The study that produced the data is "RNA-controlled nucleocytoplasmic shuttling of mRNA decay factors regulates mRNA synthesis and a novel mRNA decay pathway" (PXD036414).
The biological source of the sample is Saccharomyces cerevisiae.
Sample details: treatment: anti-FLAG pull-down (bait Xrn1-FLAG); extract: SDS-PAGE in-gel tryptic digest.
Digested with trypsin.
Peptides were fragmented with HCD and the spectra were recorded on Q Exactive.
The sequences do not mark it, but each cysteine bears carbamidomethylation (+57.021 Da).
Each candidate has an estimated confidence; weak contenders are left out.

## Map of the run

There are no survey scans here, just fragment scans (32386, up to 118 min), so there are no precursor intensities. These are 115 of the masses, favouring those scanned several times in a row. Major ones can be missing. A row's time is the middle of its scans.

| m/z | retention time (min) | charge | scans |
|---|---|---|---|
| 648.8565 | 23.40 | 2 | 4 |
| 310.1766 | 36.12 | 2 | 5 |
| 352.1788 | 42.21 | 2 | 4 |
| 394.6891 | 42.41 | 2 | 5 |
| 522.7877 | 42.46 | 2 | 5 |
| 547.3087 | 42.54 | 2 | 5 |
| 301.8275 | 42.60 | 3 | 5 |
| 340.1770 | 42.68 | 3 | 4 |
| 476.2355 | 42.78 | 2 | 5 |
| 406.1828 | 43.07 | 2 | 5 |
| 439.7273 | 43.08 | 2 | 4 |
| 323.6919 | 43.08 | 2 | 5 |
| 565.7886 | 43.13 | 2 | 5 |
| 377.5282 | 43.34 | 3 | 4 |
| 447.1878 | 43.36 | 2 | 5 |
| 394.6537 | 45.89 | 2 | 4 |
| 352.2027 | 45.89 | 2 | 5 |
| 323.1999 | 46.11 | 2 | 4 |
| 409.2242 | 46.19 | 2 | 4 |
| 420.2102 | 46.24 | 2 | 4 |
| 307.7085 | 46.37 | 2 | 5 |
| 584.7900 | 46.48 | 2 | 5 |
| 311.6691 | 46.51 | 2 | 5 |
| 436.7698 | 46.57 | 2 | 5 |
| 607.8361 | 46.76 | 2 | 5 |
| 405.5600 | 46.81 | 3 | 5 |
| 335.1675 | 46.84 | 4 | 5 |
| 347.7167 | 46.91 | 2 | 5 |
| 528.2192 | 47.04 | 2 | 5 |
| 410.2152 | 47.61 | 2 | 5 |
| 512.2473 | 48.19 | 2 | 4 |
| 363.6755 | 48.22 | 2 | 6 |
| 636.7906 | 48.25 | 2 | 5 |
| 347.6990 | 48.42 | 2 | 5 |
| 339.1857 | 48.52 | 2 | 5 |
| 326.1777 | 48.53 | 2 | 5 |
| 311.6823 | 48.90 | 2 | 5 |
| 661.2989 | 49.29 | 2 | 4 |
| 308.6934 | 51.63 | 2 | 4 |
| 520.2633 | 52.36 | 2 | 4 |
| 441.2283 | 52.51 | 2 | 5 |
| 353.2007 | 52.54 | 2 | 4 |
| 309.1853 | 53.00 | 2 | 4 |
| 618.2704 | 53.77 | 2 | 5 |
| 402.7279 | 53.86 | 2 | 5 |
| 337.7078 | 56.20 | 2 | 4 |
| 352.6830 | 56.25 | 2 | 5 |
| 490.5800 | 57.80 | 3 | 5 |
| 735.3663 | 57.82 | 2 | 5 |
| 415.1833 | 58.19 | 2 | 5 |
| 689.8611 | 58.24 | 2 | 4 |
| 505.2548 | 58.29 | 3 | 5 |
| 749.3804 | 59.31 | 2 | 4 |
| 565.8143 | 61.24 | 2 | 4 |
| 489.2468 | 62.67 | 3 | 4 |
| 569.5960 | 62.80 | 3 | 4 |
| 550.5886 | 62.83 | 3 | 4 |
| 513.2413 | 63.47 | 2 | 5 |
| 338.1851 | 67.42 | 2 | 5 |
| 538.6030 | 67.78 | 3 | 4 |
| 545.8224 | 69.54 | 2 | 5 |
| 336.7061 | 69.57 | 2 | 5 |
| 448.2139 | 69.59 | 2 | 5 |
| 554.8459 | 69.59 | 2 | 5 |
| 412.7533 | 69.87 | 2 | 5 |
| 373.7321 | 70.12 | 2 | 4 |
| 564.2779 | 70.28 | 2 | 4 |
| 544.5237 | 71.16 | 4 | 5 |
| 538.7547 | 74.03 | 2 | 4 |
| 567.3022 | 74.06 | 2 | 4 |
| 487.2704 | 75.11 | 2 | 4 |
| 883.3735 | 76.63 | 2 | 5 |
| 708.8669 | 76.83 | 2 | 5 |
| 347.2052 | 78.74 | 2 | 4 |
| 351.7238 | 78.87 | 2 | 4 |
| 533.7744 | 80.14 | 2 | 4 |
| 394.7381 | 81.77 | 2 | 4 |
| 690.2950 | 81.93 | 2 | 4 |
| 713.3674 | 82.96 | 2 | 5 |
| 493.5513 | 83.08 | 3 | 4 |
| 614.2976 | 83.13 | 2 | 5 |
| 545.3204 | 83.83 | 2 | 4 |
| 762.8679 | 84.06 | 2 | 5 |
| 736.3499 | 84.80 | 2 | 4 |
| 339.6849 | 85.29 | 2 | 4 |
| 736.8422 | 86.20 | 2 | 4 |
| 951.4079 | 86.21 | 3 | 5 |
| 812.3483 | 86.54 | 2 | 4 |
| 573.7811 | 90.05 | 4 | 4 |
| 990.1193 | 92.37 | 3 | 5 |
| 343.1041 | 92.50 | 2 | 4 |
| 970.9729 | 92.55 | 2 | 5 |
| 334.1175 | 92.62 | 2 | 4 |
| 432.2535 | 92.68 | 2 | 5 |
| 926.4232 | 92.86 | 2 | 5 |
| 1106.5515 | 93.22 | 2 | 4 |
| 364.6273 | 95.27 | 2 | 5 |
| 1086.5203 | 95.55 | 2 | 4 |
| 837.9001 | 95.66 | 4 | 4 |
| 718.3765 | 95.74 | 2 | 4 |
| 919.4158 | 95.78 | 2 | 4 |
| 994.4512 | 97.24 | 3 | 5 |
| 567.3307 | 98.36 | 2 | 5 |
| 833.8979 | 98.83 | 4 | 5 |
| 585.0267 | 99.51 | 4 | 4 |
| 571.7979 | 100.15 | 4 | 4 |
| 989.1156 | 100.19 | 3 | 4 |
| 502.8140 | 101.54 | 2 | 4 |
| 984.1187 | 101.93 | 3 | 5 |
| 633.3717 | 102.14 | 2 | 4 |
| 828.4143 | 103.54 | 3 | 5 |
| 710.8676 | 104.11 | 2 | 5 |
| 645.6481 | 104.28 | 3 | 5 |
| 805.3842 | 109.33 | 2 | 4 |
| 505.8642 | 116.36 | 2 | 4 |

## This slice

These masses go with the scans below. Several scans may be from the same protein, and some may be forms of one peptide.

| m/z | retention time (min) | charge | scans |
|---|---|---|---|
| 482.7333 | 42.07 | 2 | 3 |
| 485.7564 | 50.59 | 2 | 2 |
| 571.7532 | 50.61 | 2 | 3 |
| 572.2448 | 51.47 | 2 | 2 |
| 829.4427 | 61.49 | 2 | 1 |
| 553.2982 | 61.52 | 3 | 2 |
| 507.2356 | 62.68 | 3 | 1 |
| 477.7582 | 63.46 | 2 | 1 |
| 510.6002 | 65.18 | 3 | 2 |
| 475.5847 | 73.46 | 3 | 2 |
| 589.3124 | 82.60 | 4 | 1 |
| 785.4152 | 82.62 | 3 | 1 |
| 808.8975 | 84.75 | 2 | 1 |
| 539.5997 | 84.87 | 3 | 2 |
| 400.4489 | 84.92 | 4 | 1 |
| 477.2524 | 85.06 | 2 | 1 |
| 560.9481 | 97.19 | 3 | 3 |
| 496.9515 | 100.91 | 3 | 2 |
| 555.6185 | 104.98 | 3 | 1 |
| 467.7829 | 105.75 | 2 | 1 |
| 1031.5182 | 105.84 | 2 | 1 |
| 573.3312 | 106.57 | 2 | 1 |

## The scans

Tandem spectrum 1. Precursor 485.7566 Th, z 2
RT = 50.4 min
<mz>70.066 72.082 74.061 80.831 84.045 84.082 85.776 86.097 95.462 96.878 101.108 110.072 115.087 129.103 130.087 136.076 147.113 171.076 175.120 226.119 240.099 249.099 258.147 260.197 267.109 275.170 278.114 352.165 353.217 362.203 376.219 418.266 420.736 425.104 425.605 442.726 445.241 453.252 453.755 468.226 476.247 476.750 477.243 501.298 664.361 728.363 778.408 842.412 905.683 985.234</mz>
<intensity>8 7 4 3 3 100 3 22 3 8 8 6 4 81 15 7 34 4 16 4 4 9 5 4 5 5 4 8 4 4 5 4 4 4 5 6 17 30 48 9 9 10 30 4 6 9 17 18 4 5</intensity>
Annotation: {"y1 +K": 147.113, "y2 +L": 260.197, "y4 +AS": 418.266, "y6 +YM[Oxidation]": 728.363, "y7 +N": 842.412, "y1-H2O": 129.103, "y1-NH3": 130.087, "y7-CH4SO": 778.408, "b2-NH3": 226.119, "a1": 101.108, "p-CH4SO++": 453.755, "p-H2O++": 476.750, "p-NH3++": 477.243, "imm K-NH3": 84.082, "imm L/I": 86.097, "imm Y": 136.076}
Proposed peptide: KNYM[Oxidation]ASLK, confident

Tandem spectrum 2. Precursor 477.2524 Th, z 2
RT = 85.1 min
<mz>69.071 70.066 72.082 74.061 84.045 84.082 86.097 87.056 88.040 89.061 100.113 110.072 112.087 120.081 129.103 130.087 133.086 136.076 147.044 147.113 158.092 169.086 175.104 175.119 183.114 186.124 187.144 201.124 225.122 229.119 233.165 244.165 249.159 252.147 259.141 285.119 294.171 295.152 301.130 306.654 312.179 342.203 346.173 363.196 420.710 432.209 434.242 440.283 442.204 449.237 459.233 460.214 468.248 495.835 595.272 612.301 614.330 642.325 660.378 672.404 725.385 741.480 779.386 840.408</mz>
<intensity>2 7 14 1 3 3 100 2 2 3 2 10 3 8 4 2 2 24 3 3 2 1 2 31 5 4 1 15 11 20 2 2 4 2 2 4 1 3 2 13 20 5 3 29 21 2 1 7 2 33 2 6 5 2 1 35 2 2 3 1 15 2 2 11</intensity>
Annotation: {"y1 +R": 175.119, "y2 +H": 312.179, "y3 +H": 449.237, "y4 +Y": 612.301, "y4++": 306.654, "y5 +I": 725.385, "y5++": 363.196, "y6 +D": 840.408, "y6++": 420.710, "b2 +LD": 229.119, "b3 +I": 342.203, "b5 +YH": 642.325, "b6 +H": 779.386, "y1-NH3": 158.092, "y2-NH3": 295.152, "y3-NH3": 432.209, "y4-NH3": 595.272, "a2": 201.124, "a5": 614.330, "p-H2O++": 468.248, "internal YH": 301.130, "imm L/I": 86.097, "imm D": 88.040, "imm H": 110.072, "imm R-NH3": 112.087, "imm Y": 136.076}
Proposed peptide: LDIYHHR, confident

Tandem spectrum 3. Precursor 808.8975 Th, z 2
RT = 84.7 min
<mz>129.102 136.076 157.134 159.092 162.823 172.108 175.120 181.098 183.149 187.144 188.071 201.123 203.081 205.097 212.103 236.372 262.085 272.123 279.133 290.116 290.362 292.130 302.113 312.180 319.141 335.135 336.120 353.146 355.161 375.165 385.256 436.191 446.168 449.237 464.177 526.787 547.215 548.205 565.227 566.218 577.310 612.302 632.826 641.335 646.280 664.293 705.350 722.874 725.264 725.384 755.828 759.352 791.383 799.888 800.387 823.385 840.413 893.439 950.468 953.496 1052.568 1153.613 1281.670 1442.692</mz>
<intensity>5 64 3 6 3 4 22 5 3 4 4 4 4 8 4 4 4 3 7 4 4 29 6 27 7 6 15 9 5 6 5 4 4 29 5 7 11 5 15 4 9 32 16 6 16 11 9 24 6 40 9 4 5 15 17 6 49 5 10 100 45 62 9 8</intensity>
Against scan 2, this peptide measures about 663.29 Da heavier. The peaks in common include scan 2's y1, y2, y3, y4, y5 and y6.
Annotation: {"y1 +R": 175.120, "y2 +H": 312.180, "y3 +H": 449.237, "y4 +Y": 612.302, "y5 +I": 725.384, "y6 +D": 840.413, "y7 +L": 953.496, "y8 +V": 1052.568, "y8++": 526.787, "y9 +T": 1153.613, "y9++": 577.310, "y10 +Q": 1281.670, "y10++": 641.335, "y11++ +Y": 722.874, "b3 +GDY": 336.120, "b4 +Q": 464.177, "b5 +T": 565.227, "b6 +V": 664.293, "y6-NH3": 823.385, "y10-NH3++": 632.826, "b4-H2O": 446.168, "b5-H2O": 547.215, "b5-NH3": 548.205, "b6-H2O": 646.280, "p-H2O++": 799.888, "p-NH3++": 800.387, "internal TV": 201.123, "internal YQ": 292.130, "imm Y": 136.076}
Proposed peptide: GDYQTVLDIYHHR, confident

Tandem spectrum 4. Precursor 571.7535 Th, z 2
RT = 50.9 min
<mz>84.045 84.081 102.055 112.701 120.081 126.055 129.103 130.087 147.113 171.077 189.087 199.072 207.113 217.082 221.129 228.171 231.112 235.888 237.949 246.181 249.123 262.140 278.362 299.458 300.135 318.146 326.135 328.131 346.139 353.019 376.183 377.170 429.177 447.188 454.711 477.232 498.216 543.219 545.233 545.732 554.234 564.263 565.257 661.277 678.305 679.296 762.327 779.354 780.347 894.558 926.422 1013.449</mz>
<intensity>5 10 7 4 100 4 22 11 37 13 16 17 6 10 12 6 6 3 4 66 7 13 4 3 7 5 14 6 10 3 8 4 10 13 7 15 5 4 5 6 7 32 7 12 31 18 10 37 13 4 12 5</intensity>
Annotation: {"y1 +K": 147.113, "y2 +D": 262.140, "y3 +N": 376.183, "y4 +T": 477.232, "y5 +S": 564.263, "y6 +N": 678.305, "y7 +T": 779.354, "y8 +F": 926.422, "y9 +S": 1013.449, "b2 +ES": 217.082, "y1-H2O": 129.103, "y1-NH3": 130.087, "y6-NH3": 661.277, "y7-NH3": 762.327, "y8-H2O++": 454.711, "b2-H2O": 199.072, "b3-H2O": 346.139, "b4-H2O": 447.188, "a1": 102.055, "a2": 189.087, "internal FT-CO": 221.129, "internal FT-H2O": 231.112, "internal FT": 249.123, "imm E-H2O": 84.045, "imm K-NH3": 84.081, "imm F": 120.081}
Proposed peptide: ESFTNSTNDK, confident

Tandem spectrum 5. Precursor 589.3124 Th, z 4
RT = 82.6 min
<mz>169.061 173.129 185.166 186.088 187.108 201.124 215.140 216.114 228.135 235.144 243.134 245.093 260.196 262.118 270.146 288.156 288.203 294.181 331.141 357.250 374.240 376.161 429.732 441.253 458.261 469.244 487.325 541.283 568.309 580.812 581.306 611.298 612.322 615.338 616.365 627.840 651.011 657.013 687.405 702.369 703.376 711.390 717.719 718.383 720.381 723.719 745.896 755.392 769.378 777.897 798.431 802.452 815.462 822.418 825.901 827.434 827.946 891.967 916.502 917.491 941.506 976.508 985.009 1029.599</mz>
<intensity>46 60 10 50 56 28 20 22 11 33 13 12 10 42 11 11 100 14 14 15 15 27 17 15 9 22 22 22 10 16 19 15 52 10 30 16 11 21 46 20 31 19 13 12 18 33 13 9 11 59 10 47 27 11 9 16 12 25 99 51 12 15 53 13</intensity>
Annotation: {"y2 +LK": 260.196, "y3 +N": 374.240, "y4 +L": 487.325, "y5 +E": 616.365, "y6 +A": 687.405, "y7 +Q": 815.462, "y8 +T": 916.502, "y9 +L": 1029.599, "y14++": 827.434, "y15++ +E": 891.967, "y16++ +V": 941.506, "y17++ +S": 985.009, "y17+++": 657.013, "y19+++ +SL": 723.719, "b2 +GQ": 186.088, "y7-NH3": 798.431, "y17-NH3++": 976.508, "b2-NH3": 169.061, "b15-NH3++": 825.901, "internal SLS-H2O": 270.146, "internal SLS": 288.156, "internal VETK": 458.261}
Proposed peptide: GQSLSVETKEHELTQAELNLK, confident

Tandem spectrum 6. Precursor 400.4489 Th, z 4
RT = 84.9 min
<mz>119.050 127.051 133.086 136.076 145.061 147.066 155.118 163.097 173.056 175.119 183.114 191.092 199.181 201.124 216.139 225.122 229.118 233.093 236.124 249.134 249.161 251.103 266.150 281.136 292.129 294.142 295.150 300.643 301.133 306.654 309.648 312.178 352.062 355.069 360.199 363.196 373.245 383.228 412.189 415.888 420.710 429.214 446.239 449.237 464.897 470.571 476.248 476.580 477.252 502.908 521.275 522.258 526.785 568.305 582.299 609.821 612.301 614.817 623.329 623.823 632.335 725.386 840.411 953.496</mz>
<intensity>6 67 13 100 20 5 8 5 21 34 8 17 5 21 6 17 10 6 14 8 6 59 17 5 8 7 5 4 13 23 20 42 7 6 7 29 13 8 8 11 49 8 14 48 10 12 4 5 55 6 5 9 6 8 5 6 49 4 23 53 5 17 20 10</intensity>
Against scan 3, this peptide measures about 18.01 Da lighter. The peaks in common include scan 3's y1, y2, y3, y4, y5, y6, y7 and y8++. Moved by the same mass, divided by the ion's charge: scan 3's y9++ to 568.305, y10++ to 632.335.
Annotation: {"y1 +R": 175.119, "y2 +H": 312.178, "y3 +H": 449.237, "y3++": 225.122, "y4 +Y": 612.301, "y4++": 306.654, "y5 +I": 725.386, "y5++": 363.196, "y6 +D": 840.411, "y6++": 420.710, "y7 +L": 953.496, "y7++": 477.252, "y8++ +V": 526.785, "y9++ +T[Dehydrated]": 568.305, "y10++ +Q": 632.335, "y11+++ +Y": 476.248, "b2 +GD": 173.056, "y2-NH3": 295.150, "y10-H2O++": 623.329, "y10-NH3++": 623.823, "a2": 145.061, "internal T[Dehydrated]V-CO": 155.118, "internal T[Dehydrated]V": 183.114, "internal LD-CO": 201.124, "internal LD": 229.118, "internal YQ": 292.129, "imm Y": 136.076, "y11+++ isotope": 476.580}
Proposed peptide: GDYQT[Dehydrated]VLDIYHHR, probable

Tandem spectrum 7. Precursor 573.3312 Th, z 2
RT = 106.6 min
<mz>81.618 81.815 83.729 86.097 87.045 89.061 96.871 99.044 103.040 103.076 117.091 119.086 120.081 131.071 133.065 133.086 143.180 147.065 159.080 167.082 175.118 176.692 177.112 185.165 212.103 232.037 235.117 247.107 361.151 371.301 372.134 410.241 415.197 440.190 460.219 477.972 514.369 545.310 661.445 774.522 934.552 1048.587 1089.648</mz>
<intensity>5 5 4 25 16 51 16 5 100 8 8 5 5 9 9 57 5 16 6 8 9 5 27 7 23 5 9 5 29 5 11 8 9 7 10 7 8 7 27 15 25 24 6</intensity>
Annotation: {"y1 +R": 175.118, "y4 +LLL": 514.369, "y5 +F": 661.445, "y6 +L": 774.522, "y7 +C": 934.552, "y8 +N": 1048.587, "b2 +PN": 212.103, "b3 +C": 372.134, "imm L/I": 86.097, "imm F": 120.081}
Proposed peptide: PNCLFLLLR, confident

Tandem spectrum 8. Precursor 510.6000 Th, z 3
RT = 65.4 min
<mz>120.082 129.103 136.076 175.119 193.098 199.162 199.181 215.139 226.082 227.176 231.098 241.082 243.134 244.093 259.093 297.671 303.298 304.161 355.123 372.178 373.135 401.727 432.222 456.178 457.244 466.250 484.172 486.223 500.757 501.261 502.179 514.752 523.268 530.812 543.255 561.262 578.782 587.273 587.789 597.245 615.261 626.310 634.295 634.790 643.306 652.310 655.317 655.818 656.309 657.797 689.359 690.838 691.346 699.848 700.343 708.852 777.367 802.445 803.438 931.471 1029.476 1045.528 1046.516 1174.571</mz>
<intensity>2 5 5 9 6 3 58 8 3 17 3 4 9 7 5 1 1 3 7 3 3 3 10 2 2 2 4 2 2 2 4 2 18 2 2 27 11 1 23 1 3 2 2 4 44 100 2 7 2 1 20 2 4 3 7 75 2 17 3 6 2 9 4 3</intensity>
Annotation: {"y1 +R": 175.119, "y2 +E": 304.161, "y3 +Q": 432.222, "y4 +E": 561.262, "y5 +K": 689.359, "y6 +L": 802.445, "y6++": 401.727, "y7++ +E": 466.250, "y8 +N": 1045.528, "y8++": 523.268, "y9 +E": 1174.571, "y9++": 587.789, "y10++ +E": 652.310, "y11++ +L": 708.852, "b2 +IL": 227.176, "y4-H2O": 543.255, "y7-H2O++": 457.244, "y8-NH3++": 514.752, "y9-H2O++": 578.782, "y10-H2O++": 643.306, "y11-H2O++": 699.848, "y11-NH3++": 700.343, "a2": 199.181, "internal LE-CO": 215.139, "internal EN-H2O": 226.082, "internal EE-CO": 231.098, "internal EE-H2O": 241.082, "internal LE": 243.134, "internal EN": 244.093, "internal EE": 259.093, "internal EEN-H2O": 355.123, "internal LEE": 372.178, "internal EEN": 373.135, "internal LEEN": 486.223, "internal EENE": 502.179}
Proposed peptide: ILEENELKEQER, confident

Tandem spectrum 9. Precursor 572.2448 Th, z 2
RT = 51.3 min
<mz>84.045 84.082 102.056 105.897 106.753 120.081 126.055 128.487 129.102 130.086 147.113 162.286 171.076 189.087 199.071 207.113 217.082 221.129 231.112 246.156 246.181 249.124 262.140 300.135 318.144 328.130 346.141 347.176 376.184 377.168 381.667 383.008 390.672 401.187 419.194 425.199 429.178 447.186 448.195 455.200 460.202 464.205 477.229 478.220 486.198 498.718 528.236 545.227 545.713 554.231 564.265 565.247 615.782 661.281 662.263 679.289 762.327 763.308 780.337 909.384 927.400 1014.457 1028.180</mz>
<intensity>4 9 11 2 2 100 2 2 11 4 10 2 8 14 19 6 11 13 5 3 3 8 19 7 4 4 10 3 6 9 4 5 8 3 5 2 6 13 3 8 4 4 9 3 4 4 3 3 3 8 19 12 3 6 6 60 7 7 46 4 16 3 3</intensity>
Compared with scan 4, this peptide measures about 0.98 Da heavier. Shared peaks include that scan's b2, y1 and y2. Shifted by that mass: that scan's y3 to 377.168, y5 to 565.247, y6 to 679.289, y7 to 780.337, y8 to 927.400.
Annotation: {"y1 +K": 147.113, "y2 +D": 262.140, "y3 +N[Deamidated]": 377.168, "y5 +ST": 565.247, "y6 +N": 679.289, "y7 +T": 780.337, "y7++": 390.672, "y8 +F": 927.400, "y8++": 464.205, "b2 +ES": 217.082, "y1-H2O": 129.102, "y1-NH3": 130.086, "y4-H2O": 460.202, "y6-H2O": 661.281, "y6-NH3": 662.263, "y7-H2O": 762.327, "y7-NH3": 763.308, "y7-H2O++": 381.667, "y8-H2O++": 455.200, "y9-H2O++": 498.718, "b2-H2O": 199.071, "b3-H2O": 346.141, "b4-H2O": 447.186, "a1": 102.056, "a2": 189.087, "internal FT-CO": 221.129, "internal FT-H2O": 231.112, "internal FT": 249.124, "imm E-H2O": 84.045, "imm K-NH3": 84.082, "imm F": 120.081}
Proposed peptide: ESFTNSTN[Deamidated]DK, likely / ESFTN[Deamidated]STNDK, unlikely
Same sequence; the site is what is uncertain.

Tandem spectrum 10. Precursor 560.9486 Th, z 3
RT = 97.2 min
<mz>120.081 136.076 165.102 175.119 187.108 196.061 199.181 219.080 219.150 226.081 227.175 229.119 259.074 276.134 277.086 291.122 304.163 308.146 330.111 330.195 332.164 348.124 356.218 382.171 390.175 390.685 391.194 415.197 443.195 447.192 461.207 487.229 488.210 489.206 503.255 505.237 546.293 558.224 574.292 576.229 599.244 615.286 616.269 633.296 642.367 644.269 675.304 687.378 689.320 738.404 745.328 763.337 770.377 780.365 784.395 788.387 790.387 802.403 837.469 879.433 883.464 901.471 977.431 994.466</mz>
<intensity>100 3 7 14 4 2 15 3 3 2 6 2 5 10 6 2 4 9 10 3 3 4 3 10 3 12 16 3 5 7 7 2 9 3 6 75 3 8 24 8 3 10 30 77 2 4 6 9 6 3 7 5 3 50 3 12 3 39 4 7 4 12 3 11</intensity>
Annotation: {"y1 +R": 175.119, "y2 +E": 304.163, "y3 +S": 391.194, "y4 +N": 505.237, "y5 +Q": 633.296, "y6 +F": 780.365, "y6++": 390.685, "y7 +V": 879.433, "y8 +D": 994.466, "b2 +LI": 227.175, "b3 +E": 356.218, "b4 +M[Oxidation]": 503.255, "b5 +A": 574.292, "b6 +L": 687.378, "b7 +D": 802.403, "b8 +V": 901.471, "y4-H2O": 487.229, "y4-NH3": 488.210, "y5-H2O": 615.286, "y5-NH3": 616.269, "y5-H2O++": 308.146, "y6-NH3": 763.337, "y6-NH3++": 382.171, "y8-NH3": 977.431, "b7-CH4SO": 738.404, "b7-H2O": 784.395, "b8-CH4SO": 837.469, "b8-H2O": 883.464, "a2": 199.181, "a5": 546.293, "internal M[Oxidation]A": 219.080, "internal LD": 229.119, "internal EM[Oxidation]-H2O": 259.074, "internal FQ": 276.134, "internal EM[Oxidation]": 277.086, "internal EM[Oxidation]A-H2O": 330.111, "internal M[Oxidation]AL": 332.164, "internal EM[Oxidation]A": 348.124, "internal FQN": 390.175, "internal M[Oxidation]ALD": 447.192, "internal IEM[Oxidation]A": 461.207, "imm F": 120.081}
Proposed peptide: LIEM[Oxidation]ALDVFQNSER, confident

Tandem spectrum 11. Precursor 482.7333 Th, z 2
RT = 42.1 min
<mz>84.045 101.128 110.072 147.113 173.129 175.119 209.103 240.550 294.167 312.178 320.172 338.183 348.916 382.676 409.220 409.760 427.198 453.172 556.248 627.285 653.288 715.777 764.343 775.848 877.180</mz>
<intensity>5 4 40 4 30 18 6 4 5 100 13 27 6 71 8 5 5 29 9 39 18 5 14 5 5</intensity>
Annotation: {"y1 +R": 175.119, "y2 +H": 312.178, "y4 +ED": 556.248, "y5 +A": 627.285, "y6 +H": 764.343, "y6++": 382.676, "b3 +SIH": 338.183, "b4 +A": 409.220, "b6 +ED": 653.288, "y2-H2O": 294.167, "b3-H2O": 320.172, "a2": 173.129, "internal HA": 209.103, "internal HAED": 453.172, "imm E-H2O": 84.045, "imm H": 110.072}
Proposed peptide: SIHAEDHR, confident

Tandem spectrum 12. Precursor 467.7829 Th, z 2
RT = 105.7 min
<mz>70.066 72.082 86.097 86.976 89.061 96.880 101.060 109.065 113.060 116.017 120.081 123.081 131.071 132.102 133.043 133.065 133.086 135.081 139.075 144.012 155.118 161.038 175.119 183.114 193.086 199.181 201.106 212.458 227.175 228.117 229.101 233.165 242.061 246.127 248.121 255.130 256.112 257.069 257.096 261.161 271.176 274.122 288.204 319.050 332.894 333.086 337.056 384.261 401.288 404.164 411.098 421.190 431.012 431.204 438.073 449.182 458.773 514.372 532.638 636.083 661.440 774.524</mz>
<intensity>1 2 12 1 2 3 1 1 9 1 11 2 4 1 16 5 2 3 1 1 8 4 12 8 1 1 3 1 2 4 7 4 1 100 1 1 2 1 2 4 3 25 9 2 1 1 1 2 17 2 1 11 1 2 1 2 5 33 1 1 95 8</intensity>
Compared with scan 7, this peptide measures about 211.10 Da lighter. Shared peaks include scan 7's y1, y4, y5 and y6.
Annotation: {"y1 +R": 175.119, "y2 +L": 288.204, "y3 +L": 401.288, "y4 +L": 514.372, "y5 +F": 661.440, "y6 +L": 774.524, "b2 +CL": 274.122, "b3 +F": 421.190, "y2-NH3": 271.176, "y3-NH3": 384.261, "b2-H2O": 256.112, "a1": 133.043, "a2": 246.127, "p-H2O++": 458.773, "internal LL-CO": 199.181, "internal LL": 227.175, "internal LF-CO": 233.165, "internal LF": 261.161, "imm L/I": 86.097, "imm F": 120.081}
Proposed peptide: CLFLLLR, confident

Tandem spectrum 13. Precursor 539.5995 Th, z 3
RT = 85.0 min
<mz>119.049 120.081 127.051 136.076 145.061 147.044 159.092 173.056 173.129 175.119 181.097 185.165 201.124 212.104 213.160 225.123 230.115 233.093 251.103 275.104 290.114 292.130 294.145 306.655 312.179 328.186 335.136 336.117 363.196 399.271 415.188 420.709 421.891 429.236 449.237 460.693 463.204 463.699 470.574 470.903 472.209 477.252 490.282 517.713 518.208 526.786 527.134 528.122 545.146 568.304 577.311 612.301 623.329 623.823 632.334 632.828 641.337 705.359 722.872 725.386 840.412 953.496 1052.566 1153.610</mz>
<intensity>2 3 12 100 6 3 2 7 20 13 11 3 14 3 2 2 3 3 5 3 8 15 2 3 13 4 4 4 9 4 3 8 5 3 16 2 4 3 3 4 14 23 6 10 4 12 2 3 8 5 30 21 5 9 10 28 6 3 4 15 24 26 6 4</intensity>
The same neutral mass as scan 3, at another charge and at about the same time. Shared peaks include that scan's y6, y7, y8, y8++, y9, y9++, y10++ and y11++.
Annotation: {"y1 +R": 175.119, "y2 +H": 312.179, "y3 +H": 449.237, "y3++": 225.123, "y4 +Y": 612.301, "y4++": 306.655, "y5 +I": 725.386, "y5++": 363.196, "y6 +D": 840.412, "y6++": 420.709, "y7 +L": 953.496, "y7++": 477.252, "y8 +V": 1052.566, "y8++": 526.786, "y9 +T": 1153.610, "y9++": 577.311, "y10++ +Q": 641.337, "y11++ +Y": 722.872, "b2 +GD": 173.056, "b3 +Y": 336.117, "y9-H2O++": 568.304, "y10-H2O++": 632.334, "y10-NH3++": 632.828, "a2": 145.061, "internal TV-CO": 173.129, "internal VL-CO": 185.165, "internal TV": 201.124, "internal QT-H2O": 212.104, "internal VL": 213.160, "internal QT": 230.115, "internal YQ": 292.130, "internal VLD": 328.186, "internal TVLD": 429.236, "imm Y": 136.076}
Proposed peptide: GDYQTVLDIYHHR, confident

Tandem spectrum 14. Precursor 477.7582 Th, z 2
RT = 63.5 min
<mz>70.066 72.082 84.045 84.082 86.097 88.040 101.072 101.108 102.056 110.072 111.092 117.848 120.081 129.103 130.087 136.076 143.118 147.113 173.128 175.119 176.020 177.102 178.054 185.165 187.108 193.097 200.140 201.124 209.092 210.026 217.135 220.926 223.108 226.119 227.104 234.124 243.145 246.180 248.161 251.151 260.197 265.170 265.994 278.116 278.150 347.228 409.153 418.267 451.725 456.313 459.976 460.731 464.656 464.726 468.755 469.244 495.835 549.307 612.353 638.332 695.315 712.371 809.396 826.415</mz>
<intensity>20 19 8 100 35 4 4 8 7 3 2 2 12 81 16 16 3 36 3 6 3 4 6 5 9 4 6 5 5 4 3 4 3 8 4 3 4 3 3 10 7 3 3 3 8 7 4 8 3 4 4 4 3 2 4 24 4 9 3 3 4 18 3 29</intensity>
Against scan 1, this peptide measures about 16.00 Da lighter. The peaks in common include scan 1's y1, y2 and y4. Shifted by that mass: scan 1's y6 to 712.371, y7 to 826.415.
Annotation: {"y1 +K": 147.113, "y2 +L": 260.197, "y3 +S": 347.228, "y4 +A": 418.267, "y5 +M": 549.307, "y6 +Y": 712.371, "y7 +N": 826.415, "b2 +KN": 243.145, "b6": 695.315, "y1-H2O": 129.103, "y1-NH3": 130.087, "y4-NH3++": 201.124, "b2-NH3": 226.119, "a1": 101.108, "p-H2O++": 468.755, "p-NH3++": 469.244, "internal NYM": 409.153, "imm K-NH3": 84.082, "imm L/I": 86.097, "imm Y": 136.076}
Proposed peptide: KNYMASLK, confident

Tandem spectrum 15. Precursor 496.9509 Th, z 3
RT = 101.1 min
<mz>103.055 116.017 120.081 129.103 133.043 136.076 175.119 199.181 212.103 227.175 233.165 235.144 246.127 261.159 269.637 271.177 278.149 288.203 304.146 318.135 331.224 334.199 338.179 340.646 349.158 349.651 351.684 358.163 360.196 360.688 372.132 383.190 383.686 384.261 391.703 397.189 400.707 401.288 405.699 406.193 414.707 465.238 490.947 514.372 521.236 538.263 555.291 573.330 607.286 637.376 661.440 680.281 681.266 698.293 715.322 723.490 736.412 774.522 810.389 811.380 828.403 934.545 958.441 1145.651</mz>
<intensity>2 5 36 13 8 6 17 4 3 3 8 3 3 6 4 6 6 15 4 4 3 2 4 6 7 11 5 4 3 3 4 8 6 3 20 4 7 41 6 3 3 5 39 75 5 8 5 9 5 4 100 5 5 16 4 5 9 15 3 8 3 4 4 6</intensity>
Relative to scan 7, this peptide measures about 343.18 Da heavier. The peaks in common include that scan's y1, y4, y5 and y6. Shifted by that mass: that scan's b2 to 555.291 (b5 here), b3 to 715.322 (b6 here).
Annotation: {"y1 +R": 175.119, "y2 +L": 288.203, "y3 +L": 401.288, "y4 +L": 514.372, "y5 +F": 661.440, "y5++": 331.224, "y6 +L": 774.522, "y9 +PNC": 1145.651, "y9++": 573.330, "y10++ +K": 637.376, "b5": 555.291, "b5++": 278.149, "b6 +C": 715.322, "b6++": 358.163, "b7 +L": 828.403, "b7++": 414.707, "y2-NH3": 271.177, "y3-NH3": 384.261, "b5-NH3": 538.263, "b5-NH3++": 269.637, "b6-NH3": 698.293, "b6-H2O++": 349.158, "b6-NH3++": 349.651, "b7-H2O": 810.389, "b7-NH3": 811.380, "b7-H2O++": 405.699, "b7-NH3++": 406.193, "b8-NH3": 958.441, "p-H2O+++": 490.947, "internal LL-CO": 199.181, "internal PN": 212.103, "internal LL": 227.175, "internal LF-CO": 233.165, "internal LF": 261.159, "internal PNC": 372.132, "imm F": 120.081, "imm C(cam)": 133.043}
Proposed peptide: QSKPNCLFLLLR, confident

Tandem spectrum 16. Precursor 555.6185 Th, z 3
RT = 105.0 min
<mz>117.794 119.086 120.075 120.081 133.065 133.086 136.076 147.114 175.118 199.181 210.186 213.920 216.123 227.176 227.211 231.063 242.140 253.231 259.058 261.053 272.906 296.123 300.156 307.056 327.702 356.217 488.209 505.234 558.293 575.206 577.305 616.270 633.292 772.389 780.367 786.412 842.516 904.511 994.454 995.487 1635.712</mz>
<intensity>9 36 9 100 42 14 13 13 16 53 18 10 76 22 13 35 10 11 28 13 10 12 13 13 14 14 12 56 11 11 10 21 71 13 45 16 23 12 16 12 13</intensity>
Against scan 10, the neutral mass is about 15.99 Da lighter. Shared peaks include scan 10's b2, b3, y1, y4, y5, y6 and y8. Shifted by that mass: that scan's b5 to 558.293, b7 to 786.412.
Annotation: {"y1 +R": 175.118, "y4 +NSE": 505.234, "y5 +Q": 633.292, "y6 +F": 780.367, "y8 +DV": 994.454, "b2 +LI": 227.176, "b3 +E": 356.217, "b5 +MA": 558.293, "b7 +LD": 786.412, "y4-NH3": 488.209, "y5-NH3": 616.270, "a2": 199.181, "internal ALD": 300.156, "imm F": 120.081}
Proposed peptide: LIEMALDVFQNSER, confident

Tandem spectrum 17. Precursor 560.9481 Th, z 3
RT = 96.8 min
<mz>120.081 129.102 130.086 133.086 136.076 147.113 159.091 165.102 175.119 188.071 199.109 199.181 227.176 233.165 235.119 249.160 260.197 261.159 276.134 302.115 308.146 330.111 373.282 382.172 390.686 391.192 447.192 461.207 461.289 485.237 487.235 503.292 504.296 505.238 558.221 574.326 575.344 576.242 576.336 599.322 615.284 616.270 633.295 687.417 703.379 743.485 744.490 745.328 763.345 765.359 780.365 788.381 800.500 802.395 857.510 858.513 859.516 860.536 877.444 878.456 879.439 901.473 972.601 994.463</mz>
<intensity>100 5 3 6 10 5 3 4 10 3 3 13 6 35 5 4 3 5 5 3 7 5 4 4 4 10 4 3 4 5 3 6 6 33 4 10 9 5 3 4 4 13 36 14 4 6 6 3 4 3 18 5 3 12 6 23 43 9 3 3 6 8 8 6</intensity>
Same precursor as scan 10 and at about the same time. Shared peaks include that scan's y1, y3, y4, y5, y6, y6++, y7 and y8.
Annotation: {"y1 +R": 175.119, "y3 +SE": 391.192, "y4 +N": 505.238, "y5 +Q": 633.295, "y6 +F": 780.365, "y6++": 390.686, "y7 +V": 879.439, "y8 +D": 994.463, "b2 +LI": 227.176, "b7": 802.395, "b8 +V": 901.473, "y5-H2O": 615.284, "y5-NH3": 616.270, "y5-H2O++": 308.146, "y6-NH3": 763.345, "y6-NH3++": 382.172, "b4-H2O": 485.237, "a2": 199.181, "internal FQ": 276.134, "internal M[Oxidation]ALD": 447.192, "internal IEM[Oxidation]A": 461.207, "imm F": 120.081}
Proposed peptide: LIEM[Oxidation]ALDVFQNSER, confident

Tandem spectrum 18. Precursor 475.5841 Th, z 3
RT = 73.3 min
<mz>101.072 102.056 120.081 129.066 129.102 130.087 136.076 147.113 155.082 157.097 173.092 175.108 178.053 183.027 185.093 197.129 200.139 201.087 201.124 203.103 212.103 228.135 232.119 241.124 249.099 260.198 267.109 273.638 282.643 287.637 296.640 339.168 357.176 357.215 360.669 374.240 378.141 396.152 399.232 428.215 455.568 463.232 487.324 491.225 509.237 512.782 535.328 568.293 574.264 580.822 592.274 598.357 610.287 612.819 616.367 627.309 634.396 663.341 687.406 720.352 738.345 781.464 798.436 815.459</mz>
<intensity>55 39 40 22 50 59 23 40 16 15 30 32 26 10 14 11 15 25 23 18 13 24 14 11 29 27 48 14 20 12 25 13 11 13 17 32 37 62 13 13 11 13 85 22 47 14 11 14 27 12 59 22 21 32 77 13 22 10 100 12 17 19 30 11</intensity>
Relative to scan 5, the neutral mass is about 929.49 Da lighter. Shared peaks include that scan's y2, y3, y4, y5, y6 and y7.
Annotation: {"y1 +K": 147.113, "y2 +L": 260.198, "y3 +N": 374.240, "y4 +L": 487.324, "y5 +E": 616.367, "y6 +A": 687.406, "y7 +Q": 815.459, "b2 +EH": 267.109, "b3 +E": 396.152, "b4 +L": 509.237, "b5 +T": 610.287, "b6 +Q": 738.345, "y1-H2O": 129.102, "y1-NH3": 130.087, "y3-NH3": 357.215, "y5-H2O": 598.357, "y7-NH3": 798.436, "y7-H2O++": 399.232, "b2-H2O": 249.099, "b3-H2O": 378.141, "b4-H2O": 491.225, "b5-H2O": 592.274, "b5-H2O++": 296.640, "b6-H2O++": 360.669, "a1": 102.056, "internal AE-CO": 173.092, "internal LN-CO": 200.139, "internal AE": 201.087, "internal LN": 228.135, "internal ELN-H2O": 339.168, "internal ELN": 357.176, "internal AELN": 428.215, "imm Q": 101.072}
Proposed peptide: EHELTQAELNLK, confident

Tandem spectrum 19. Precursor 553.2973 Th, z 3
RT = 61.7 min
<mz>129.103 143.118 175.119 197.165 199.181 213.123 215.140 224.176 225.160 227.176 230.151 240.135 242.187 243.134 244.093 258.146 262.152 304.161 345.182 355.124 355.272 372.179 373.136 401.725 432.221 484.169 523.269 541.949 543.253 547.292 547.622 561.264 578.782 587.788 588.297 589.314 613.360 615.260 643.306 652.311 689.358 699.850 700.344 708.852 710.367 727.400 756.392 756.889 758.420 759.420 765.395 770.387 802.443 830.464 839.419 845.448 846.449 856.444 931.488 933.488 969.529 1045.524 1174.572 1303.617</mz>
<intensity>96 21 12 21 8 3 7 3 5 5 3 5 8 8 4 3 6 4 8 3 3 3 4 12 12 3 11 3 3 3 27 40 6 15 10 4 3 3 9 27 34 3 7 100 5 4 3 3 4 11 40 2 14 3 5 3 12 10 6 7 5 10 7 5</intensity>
Relative to scan 8, the neutral mass is about 128.09 Da heavier. The peaks in common include scan 8's y6, y6++, y8, y8++, y9, y9++, y10++ and y11++. Moved by the same mass: scan 8's b2 to 355.272 (b3 here).
Annotation: {"y1 +R": 175.119, "y2 +E": 304.161, "y3 +Q": 432.221, "y4 +E": 561.264, "y5 +K": 689.358, "y5++": 345.182, "y6 +L": 802.443, "y6++": 401.725, "y7 +E": 931.488, "y8 +N": 1045.524, "y8++": 523.269, "y9 +E": 1174.572, "y9++": 587.788, "y10 +E": 1303.617, "y10++": 652.311, "y11++ +L": 708.852, "y12++ +I": 765.395, "b2 +KI": 242.187, "b3 +L": 355.272, "b5 +EE": 613.360, "b6 +N": 727.400, "b7 +E": 856.444, "b8 +L": 969.529, "y4-H2O": 543.253, "y9-H2O++": 578.782, "y10-H2O++": 643.306, "y11-H2O++": 699.850, "y11-NH3++": 700.344, "y12-H2O++": 756.392, "y12-NH3++": 756.889, "b2-H2O": 224.176, "b2-NH3": 225.160, "b6-NH3": 710.367, "b7-NH3": 839.419, "p-H2O+++": 547.292, "p-NH3+++": 547.622, "internal IL-CO": 199.181, "internal LE-CO": 215.140, "internal IL": 227.176, "internal KE-CO": 230.151, "internal KE-H2O": 240.135, "internal LE": 243.134, "internal EN": 244.093, "internal KE": 258.146, "internal EEN-H2O": 355.124, "internal LEE": 372.179, "internal EEN": 373.136}
Proposed peptide: KILEENELKEQER, confident

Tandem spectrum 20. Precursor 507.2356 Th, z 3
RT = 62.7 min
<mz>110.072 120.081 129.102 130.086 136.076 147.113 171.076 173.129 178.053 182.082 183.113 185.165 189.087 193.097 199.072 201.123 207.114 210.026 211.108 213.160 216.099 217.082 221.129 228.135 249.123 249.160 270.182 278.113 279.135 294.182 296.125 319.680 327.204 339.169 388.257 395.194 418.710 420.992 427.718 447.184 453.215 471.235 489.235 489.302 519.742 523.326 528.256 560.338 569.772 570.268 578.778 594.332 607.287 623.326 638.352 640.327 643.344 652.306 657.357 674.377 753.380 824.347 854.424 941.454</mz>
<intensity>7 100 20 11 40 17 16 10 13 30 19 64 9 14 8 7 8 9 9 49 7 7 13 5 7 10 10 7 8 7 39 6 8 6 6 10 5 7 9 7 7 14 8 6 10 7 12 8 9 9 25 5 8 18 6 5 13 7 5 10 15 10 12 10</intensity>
Against scan 4, this peptide measures about 377.19 Da heavier. Shared peaks include that scan's b2 and y1. Shifted by that mass: scan 4's y3 to 753.380 (y6 here), y4 to 854.424 (y7 here), y5 to 941.454 (y8 here).
Annotation: {"y1 +K": 147.113, "y2 +F": 294.182, "y4 +KT": 523.326, "y5 +D": 638.352, "y5++": 319.680, "y6 +N[Deamidated]": 753.380, "y7 +T": 854.424, "y7++": 427.718, "y8 +S": 941.454, "y8++": 471.235, "y9++ +N": 528.256, "y10++ +T": 578.778, "y11++ +F": 652.306, "b2 +ES": 217.082, "y1-H2O": 129.102, "y1-NH3": 130.086, "y7-H2O++": 418.710, "y9-NH3++": 519.742, "y10-H2O++": 569.772, "y10-NH3++": 570.268, "b2-H2O": 199.072, "b4-H2O": 447.184, "a2": 189.087, "imm F": 120.081}
Proposed peptide: ESFTNSTN[Deamidated]DKTFK, confident

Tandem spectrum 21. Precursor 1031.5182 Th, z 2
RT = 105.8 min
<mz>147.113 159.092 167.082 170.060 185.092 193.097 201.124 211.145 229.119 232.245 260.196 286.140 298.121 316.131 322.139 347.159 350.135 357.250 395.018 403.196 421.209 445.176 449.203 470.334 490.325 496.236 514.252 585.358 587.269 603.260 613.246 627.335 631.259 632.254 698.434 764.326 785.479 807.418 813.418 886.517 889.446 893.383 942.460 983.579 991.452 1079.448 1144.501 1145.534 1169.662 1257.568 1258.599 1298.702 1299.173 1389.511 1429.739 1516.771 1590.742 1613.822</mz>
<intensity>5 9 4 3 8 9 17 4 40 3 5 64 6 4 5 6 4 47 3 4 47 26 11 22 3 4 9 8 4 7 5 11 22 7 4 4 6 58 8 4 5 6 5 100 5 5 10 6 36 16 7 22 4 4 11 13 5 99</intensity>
Annotation: {"y1 +K": 147.113, "y2 +L": 260.196, "y3 +P": 357.250, "y4 +I": 470.334, "y5 +D": 585.358, "y7 +SL": 785.479, "y8 +T": 886.517, "y9 +P": 983.579, "y10 +W": 1169.662, "y11 +E": 1298.702, "y12 +M": 1429.739, "y13 +S": 1516.771, "y14 +P": 1613.822, "y14++": 807.418, "b2 +VE": 229.119, "b3 +G": 286.140, "b4 +Y": 449.203, "b7 +PSM": 764.326, "b8 +E": 893.383, "b9 +W": 1079.448, "a2": 201.124, "a4": 421.209, "internal PS-H2O": 167.082, "internal PS": 185.092, "internal IP": 211.145, "internal EW-H2O": 298.121, "internal EW": 316.131, "internal EGY": 350.135, "internal PSME": 445.176, "internal PTSLD": 514.252, "internal PTSLDI": 627.335, "internal PSMEW": 631.259, "imm W": 159.092}
Proposed peptide: VEGYPSMEWPTSLDIPLK, confident

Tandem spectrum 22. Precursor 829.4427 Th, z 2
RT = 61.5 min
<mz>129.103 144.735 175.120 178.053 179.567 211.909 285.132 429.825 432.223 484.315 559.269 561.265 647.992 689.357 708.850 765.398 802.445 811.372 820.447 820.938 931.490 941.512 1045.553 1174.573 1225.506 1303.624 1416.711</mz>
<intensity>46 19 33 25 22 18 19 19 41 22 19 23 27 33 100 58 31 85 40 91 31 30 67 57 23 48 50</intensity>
The same neutral mass as scan 19, in a different charge state and at about the same time. The peaks in common include scan 19's y4, y5, y6, y7, y9, y10, y11++ and y12++.
Annotation: {"y1 +R": 175.120, "y3 +QE": 432.223, "y4 +E": 561.265, "y5 +K": 689.357, "y6 +L": 802.445, "y7 +E": 931.490, "y9 +EN": 1174.573, "y10 +E": 1303.624, "y11 +L": 1416.711, "y11++": 708.850, "y12++ +I": 765.398, "b4": 484.315, "p-H2O++": 820.447, "p-NH3++": 820.938}
Proposed peptide: KILEENELKEQER, confident

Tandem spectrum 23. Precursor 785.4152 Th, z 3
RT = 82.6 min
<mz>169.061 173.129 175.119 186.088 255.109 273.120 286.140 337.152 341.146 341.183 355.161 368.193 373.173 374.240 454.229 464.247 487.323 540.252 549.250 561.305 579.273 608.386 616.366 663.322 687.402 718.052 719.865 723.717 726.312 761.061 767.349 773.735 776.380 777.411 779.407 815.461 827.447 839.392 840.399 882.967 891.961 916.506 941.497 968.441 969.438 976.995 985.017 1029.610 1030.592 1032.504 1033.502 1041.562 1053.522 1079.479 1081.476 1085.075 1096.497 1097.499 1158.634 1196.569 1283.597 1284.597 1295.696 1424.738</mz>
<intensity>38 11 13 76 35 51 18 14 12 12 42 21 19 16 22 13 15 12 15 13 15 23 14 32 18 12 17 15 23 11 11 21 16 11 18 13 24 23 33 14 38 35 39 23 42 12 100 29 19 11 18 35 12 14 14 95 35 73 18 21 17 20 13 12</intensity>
Same neutral mass as scan 5, at another charge and at about the same time. Recurring here: scan 5's y7, y8, y9, y14++, y15++, y16++, y17++ and y19+++.
Annotation: {"y3 +NLK": 374.240, "y4 +L": 487.323, "y5 +E": 616.366, "y6 +A": 687.402, "y7 +Q": 815.461, "y8 +T": 916.506, "y9 +L": 1029.610, "y10 +E": 1158.634, "y11 +H": 1295.696, "y12 +E": 1424.738, "y14++ +TK": 827.447, "y15++ +E": 891.961, "y16++ +V": 941.497, "y17++ +S": 985.017, "y18++ +L": 1041.562, "y19++ +S": 1085.075, "y19+++": 723.717, "b2 +GQ": 186.088, "b3 +S": 273.120, "b12++": 663.322, "b13++ +L": 719.865, "y15-H2O++": 882.967, "b2-NH3": 169.061, "b3-H2O": 255.109, "b4-H2O": 368.193, "p-H2O+++": 779.407}
Proposed peptide: GQSLSVETKEHELTQAELNLK, confident

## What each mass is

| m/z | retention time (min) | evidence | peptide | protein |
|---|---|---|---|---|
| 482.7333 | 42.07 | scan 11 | SIHAEDHR | CTR9 |
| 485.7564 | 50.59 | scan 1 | KNYM[Oxidation]ASLK | CTR9 |
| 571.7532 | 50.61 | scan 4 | ESFTNSTNDK | CTR9 |
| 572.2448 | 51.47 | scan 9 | ESFTNSTN[Deamidated]DK (site uncertain) | CTR9 |
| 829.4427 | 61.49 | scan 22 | KILEENELKEQER | a variant or close relative of CTR9 |
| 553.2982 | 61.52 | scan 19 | KILEENELKEQER | a variant or close relative of CTR9 |
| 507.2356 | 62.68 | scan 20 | ESFTNSTN[Deamidated]DKTFK | CTR9 |
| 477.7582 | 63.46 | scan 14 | KNYMASLK | CTR9 |
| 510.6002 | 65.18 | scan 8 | ILEENELKEQER | a variant or close relative of CTR9 |
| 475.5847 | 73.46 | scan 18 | EHELTQAELNLK | CTR9 |
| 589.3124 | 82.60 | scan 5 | GQSLSVETKEHELTQAELNLK | CTR9 |
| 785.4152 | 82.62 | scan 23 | GQSLSVETKEHELTQAELNLK | CTR9 |
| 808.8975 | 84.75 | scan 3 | GDYQTVLDIYHHR | CTR9 |
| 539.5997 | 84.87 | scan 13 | GDYQTVLDIYHHR | CTR9 |
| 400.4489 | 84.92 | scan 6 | GDYQT[Dehydrated]VLDIYHHR | CTR9 |
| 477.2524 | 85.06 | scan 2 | LDIYHHR | CTR9 |
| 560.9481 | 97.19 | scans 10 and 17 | LIEM[Oxidation]ALDVFQNSER | CTR9 |
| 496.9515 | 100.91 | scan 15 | QSKPNCLFLLLR | CTR9 |
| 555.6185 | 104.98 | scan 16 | LIEMALDVFQNSER | CTR9 |
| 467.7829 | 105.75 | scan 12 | CLFLLLR | CTR9 |
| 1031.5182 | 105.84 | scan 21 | VEGYPSMEWPTSLDIPLK | CTR9 |
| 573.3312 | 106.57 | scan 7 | PNCLFLLLR | CTR9 |

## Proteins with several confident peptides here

- Scans 1, 2, 3, 4, 5, 6, 7, 8, 9, 10, 11, 12, 13, 14, 15, 16, 17, 18, 19, 20, 21, 22 and 23: 15 peptides of RNA polymerase-associated protein CTR9 (CTR9, P89105) or of its close relatives.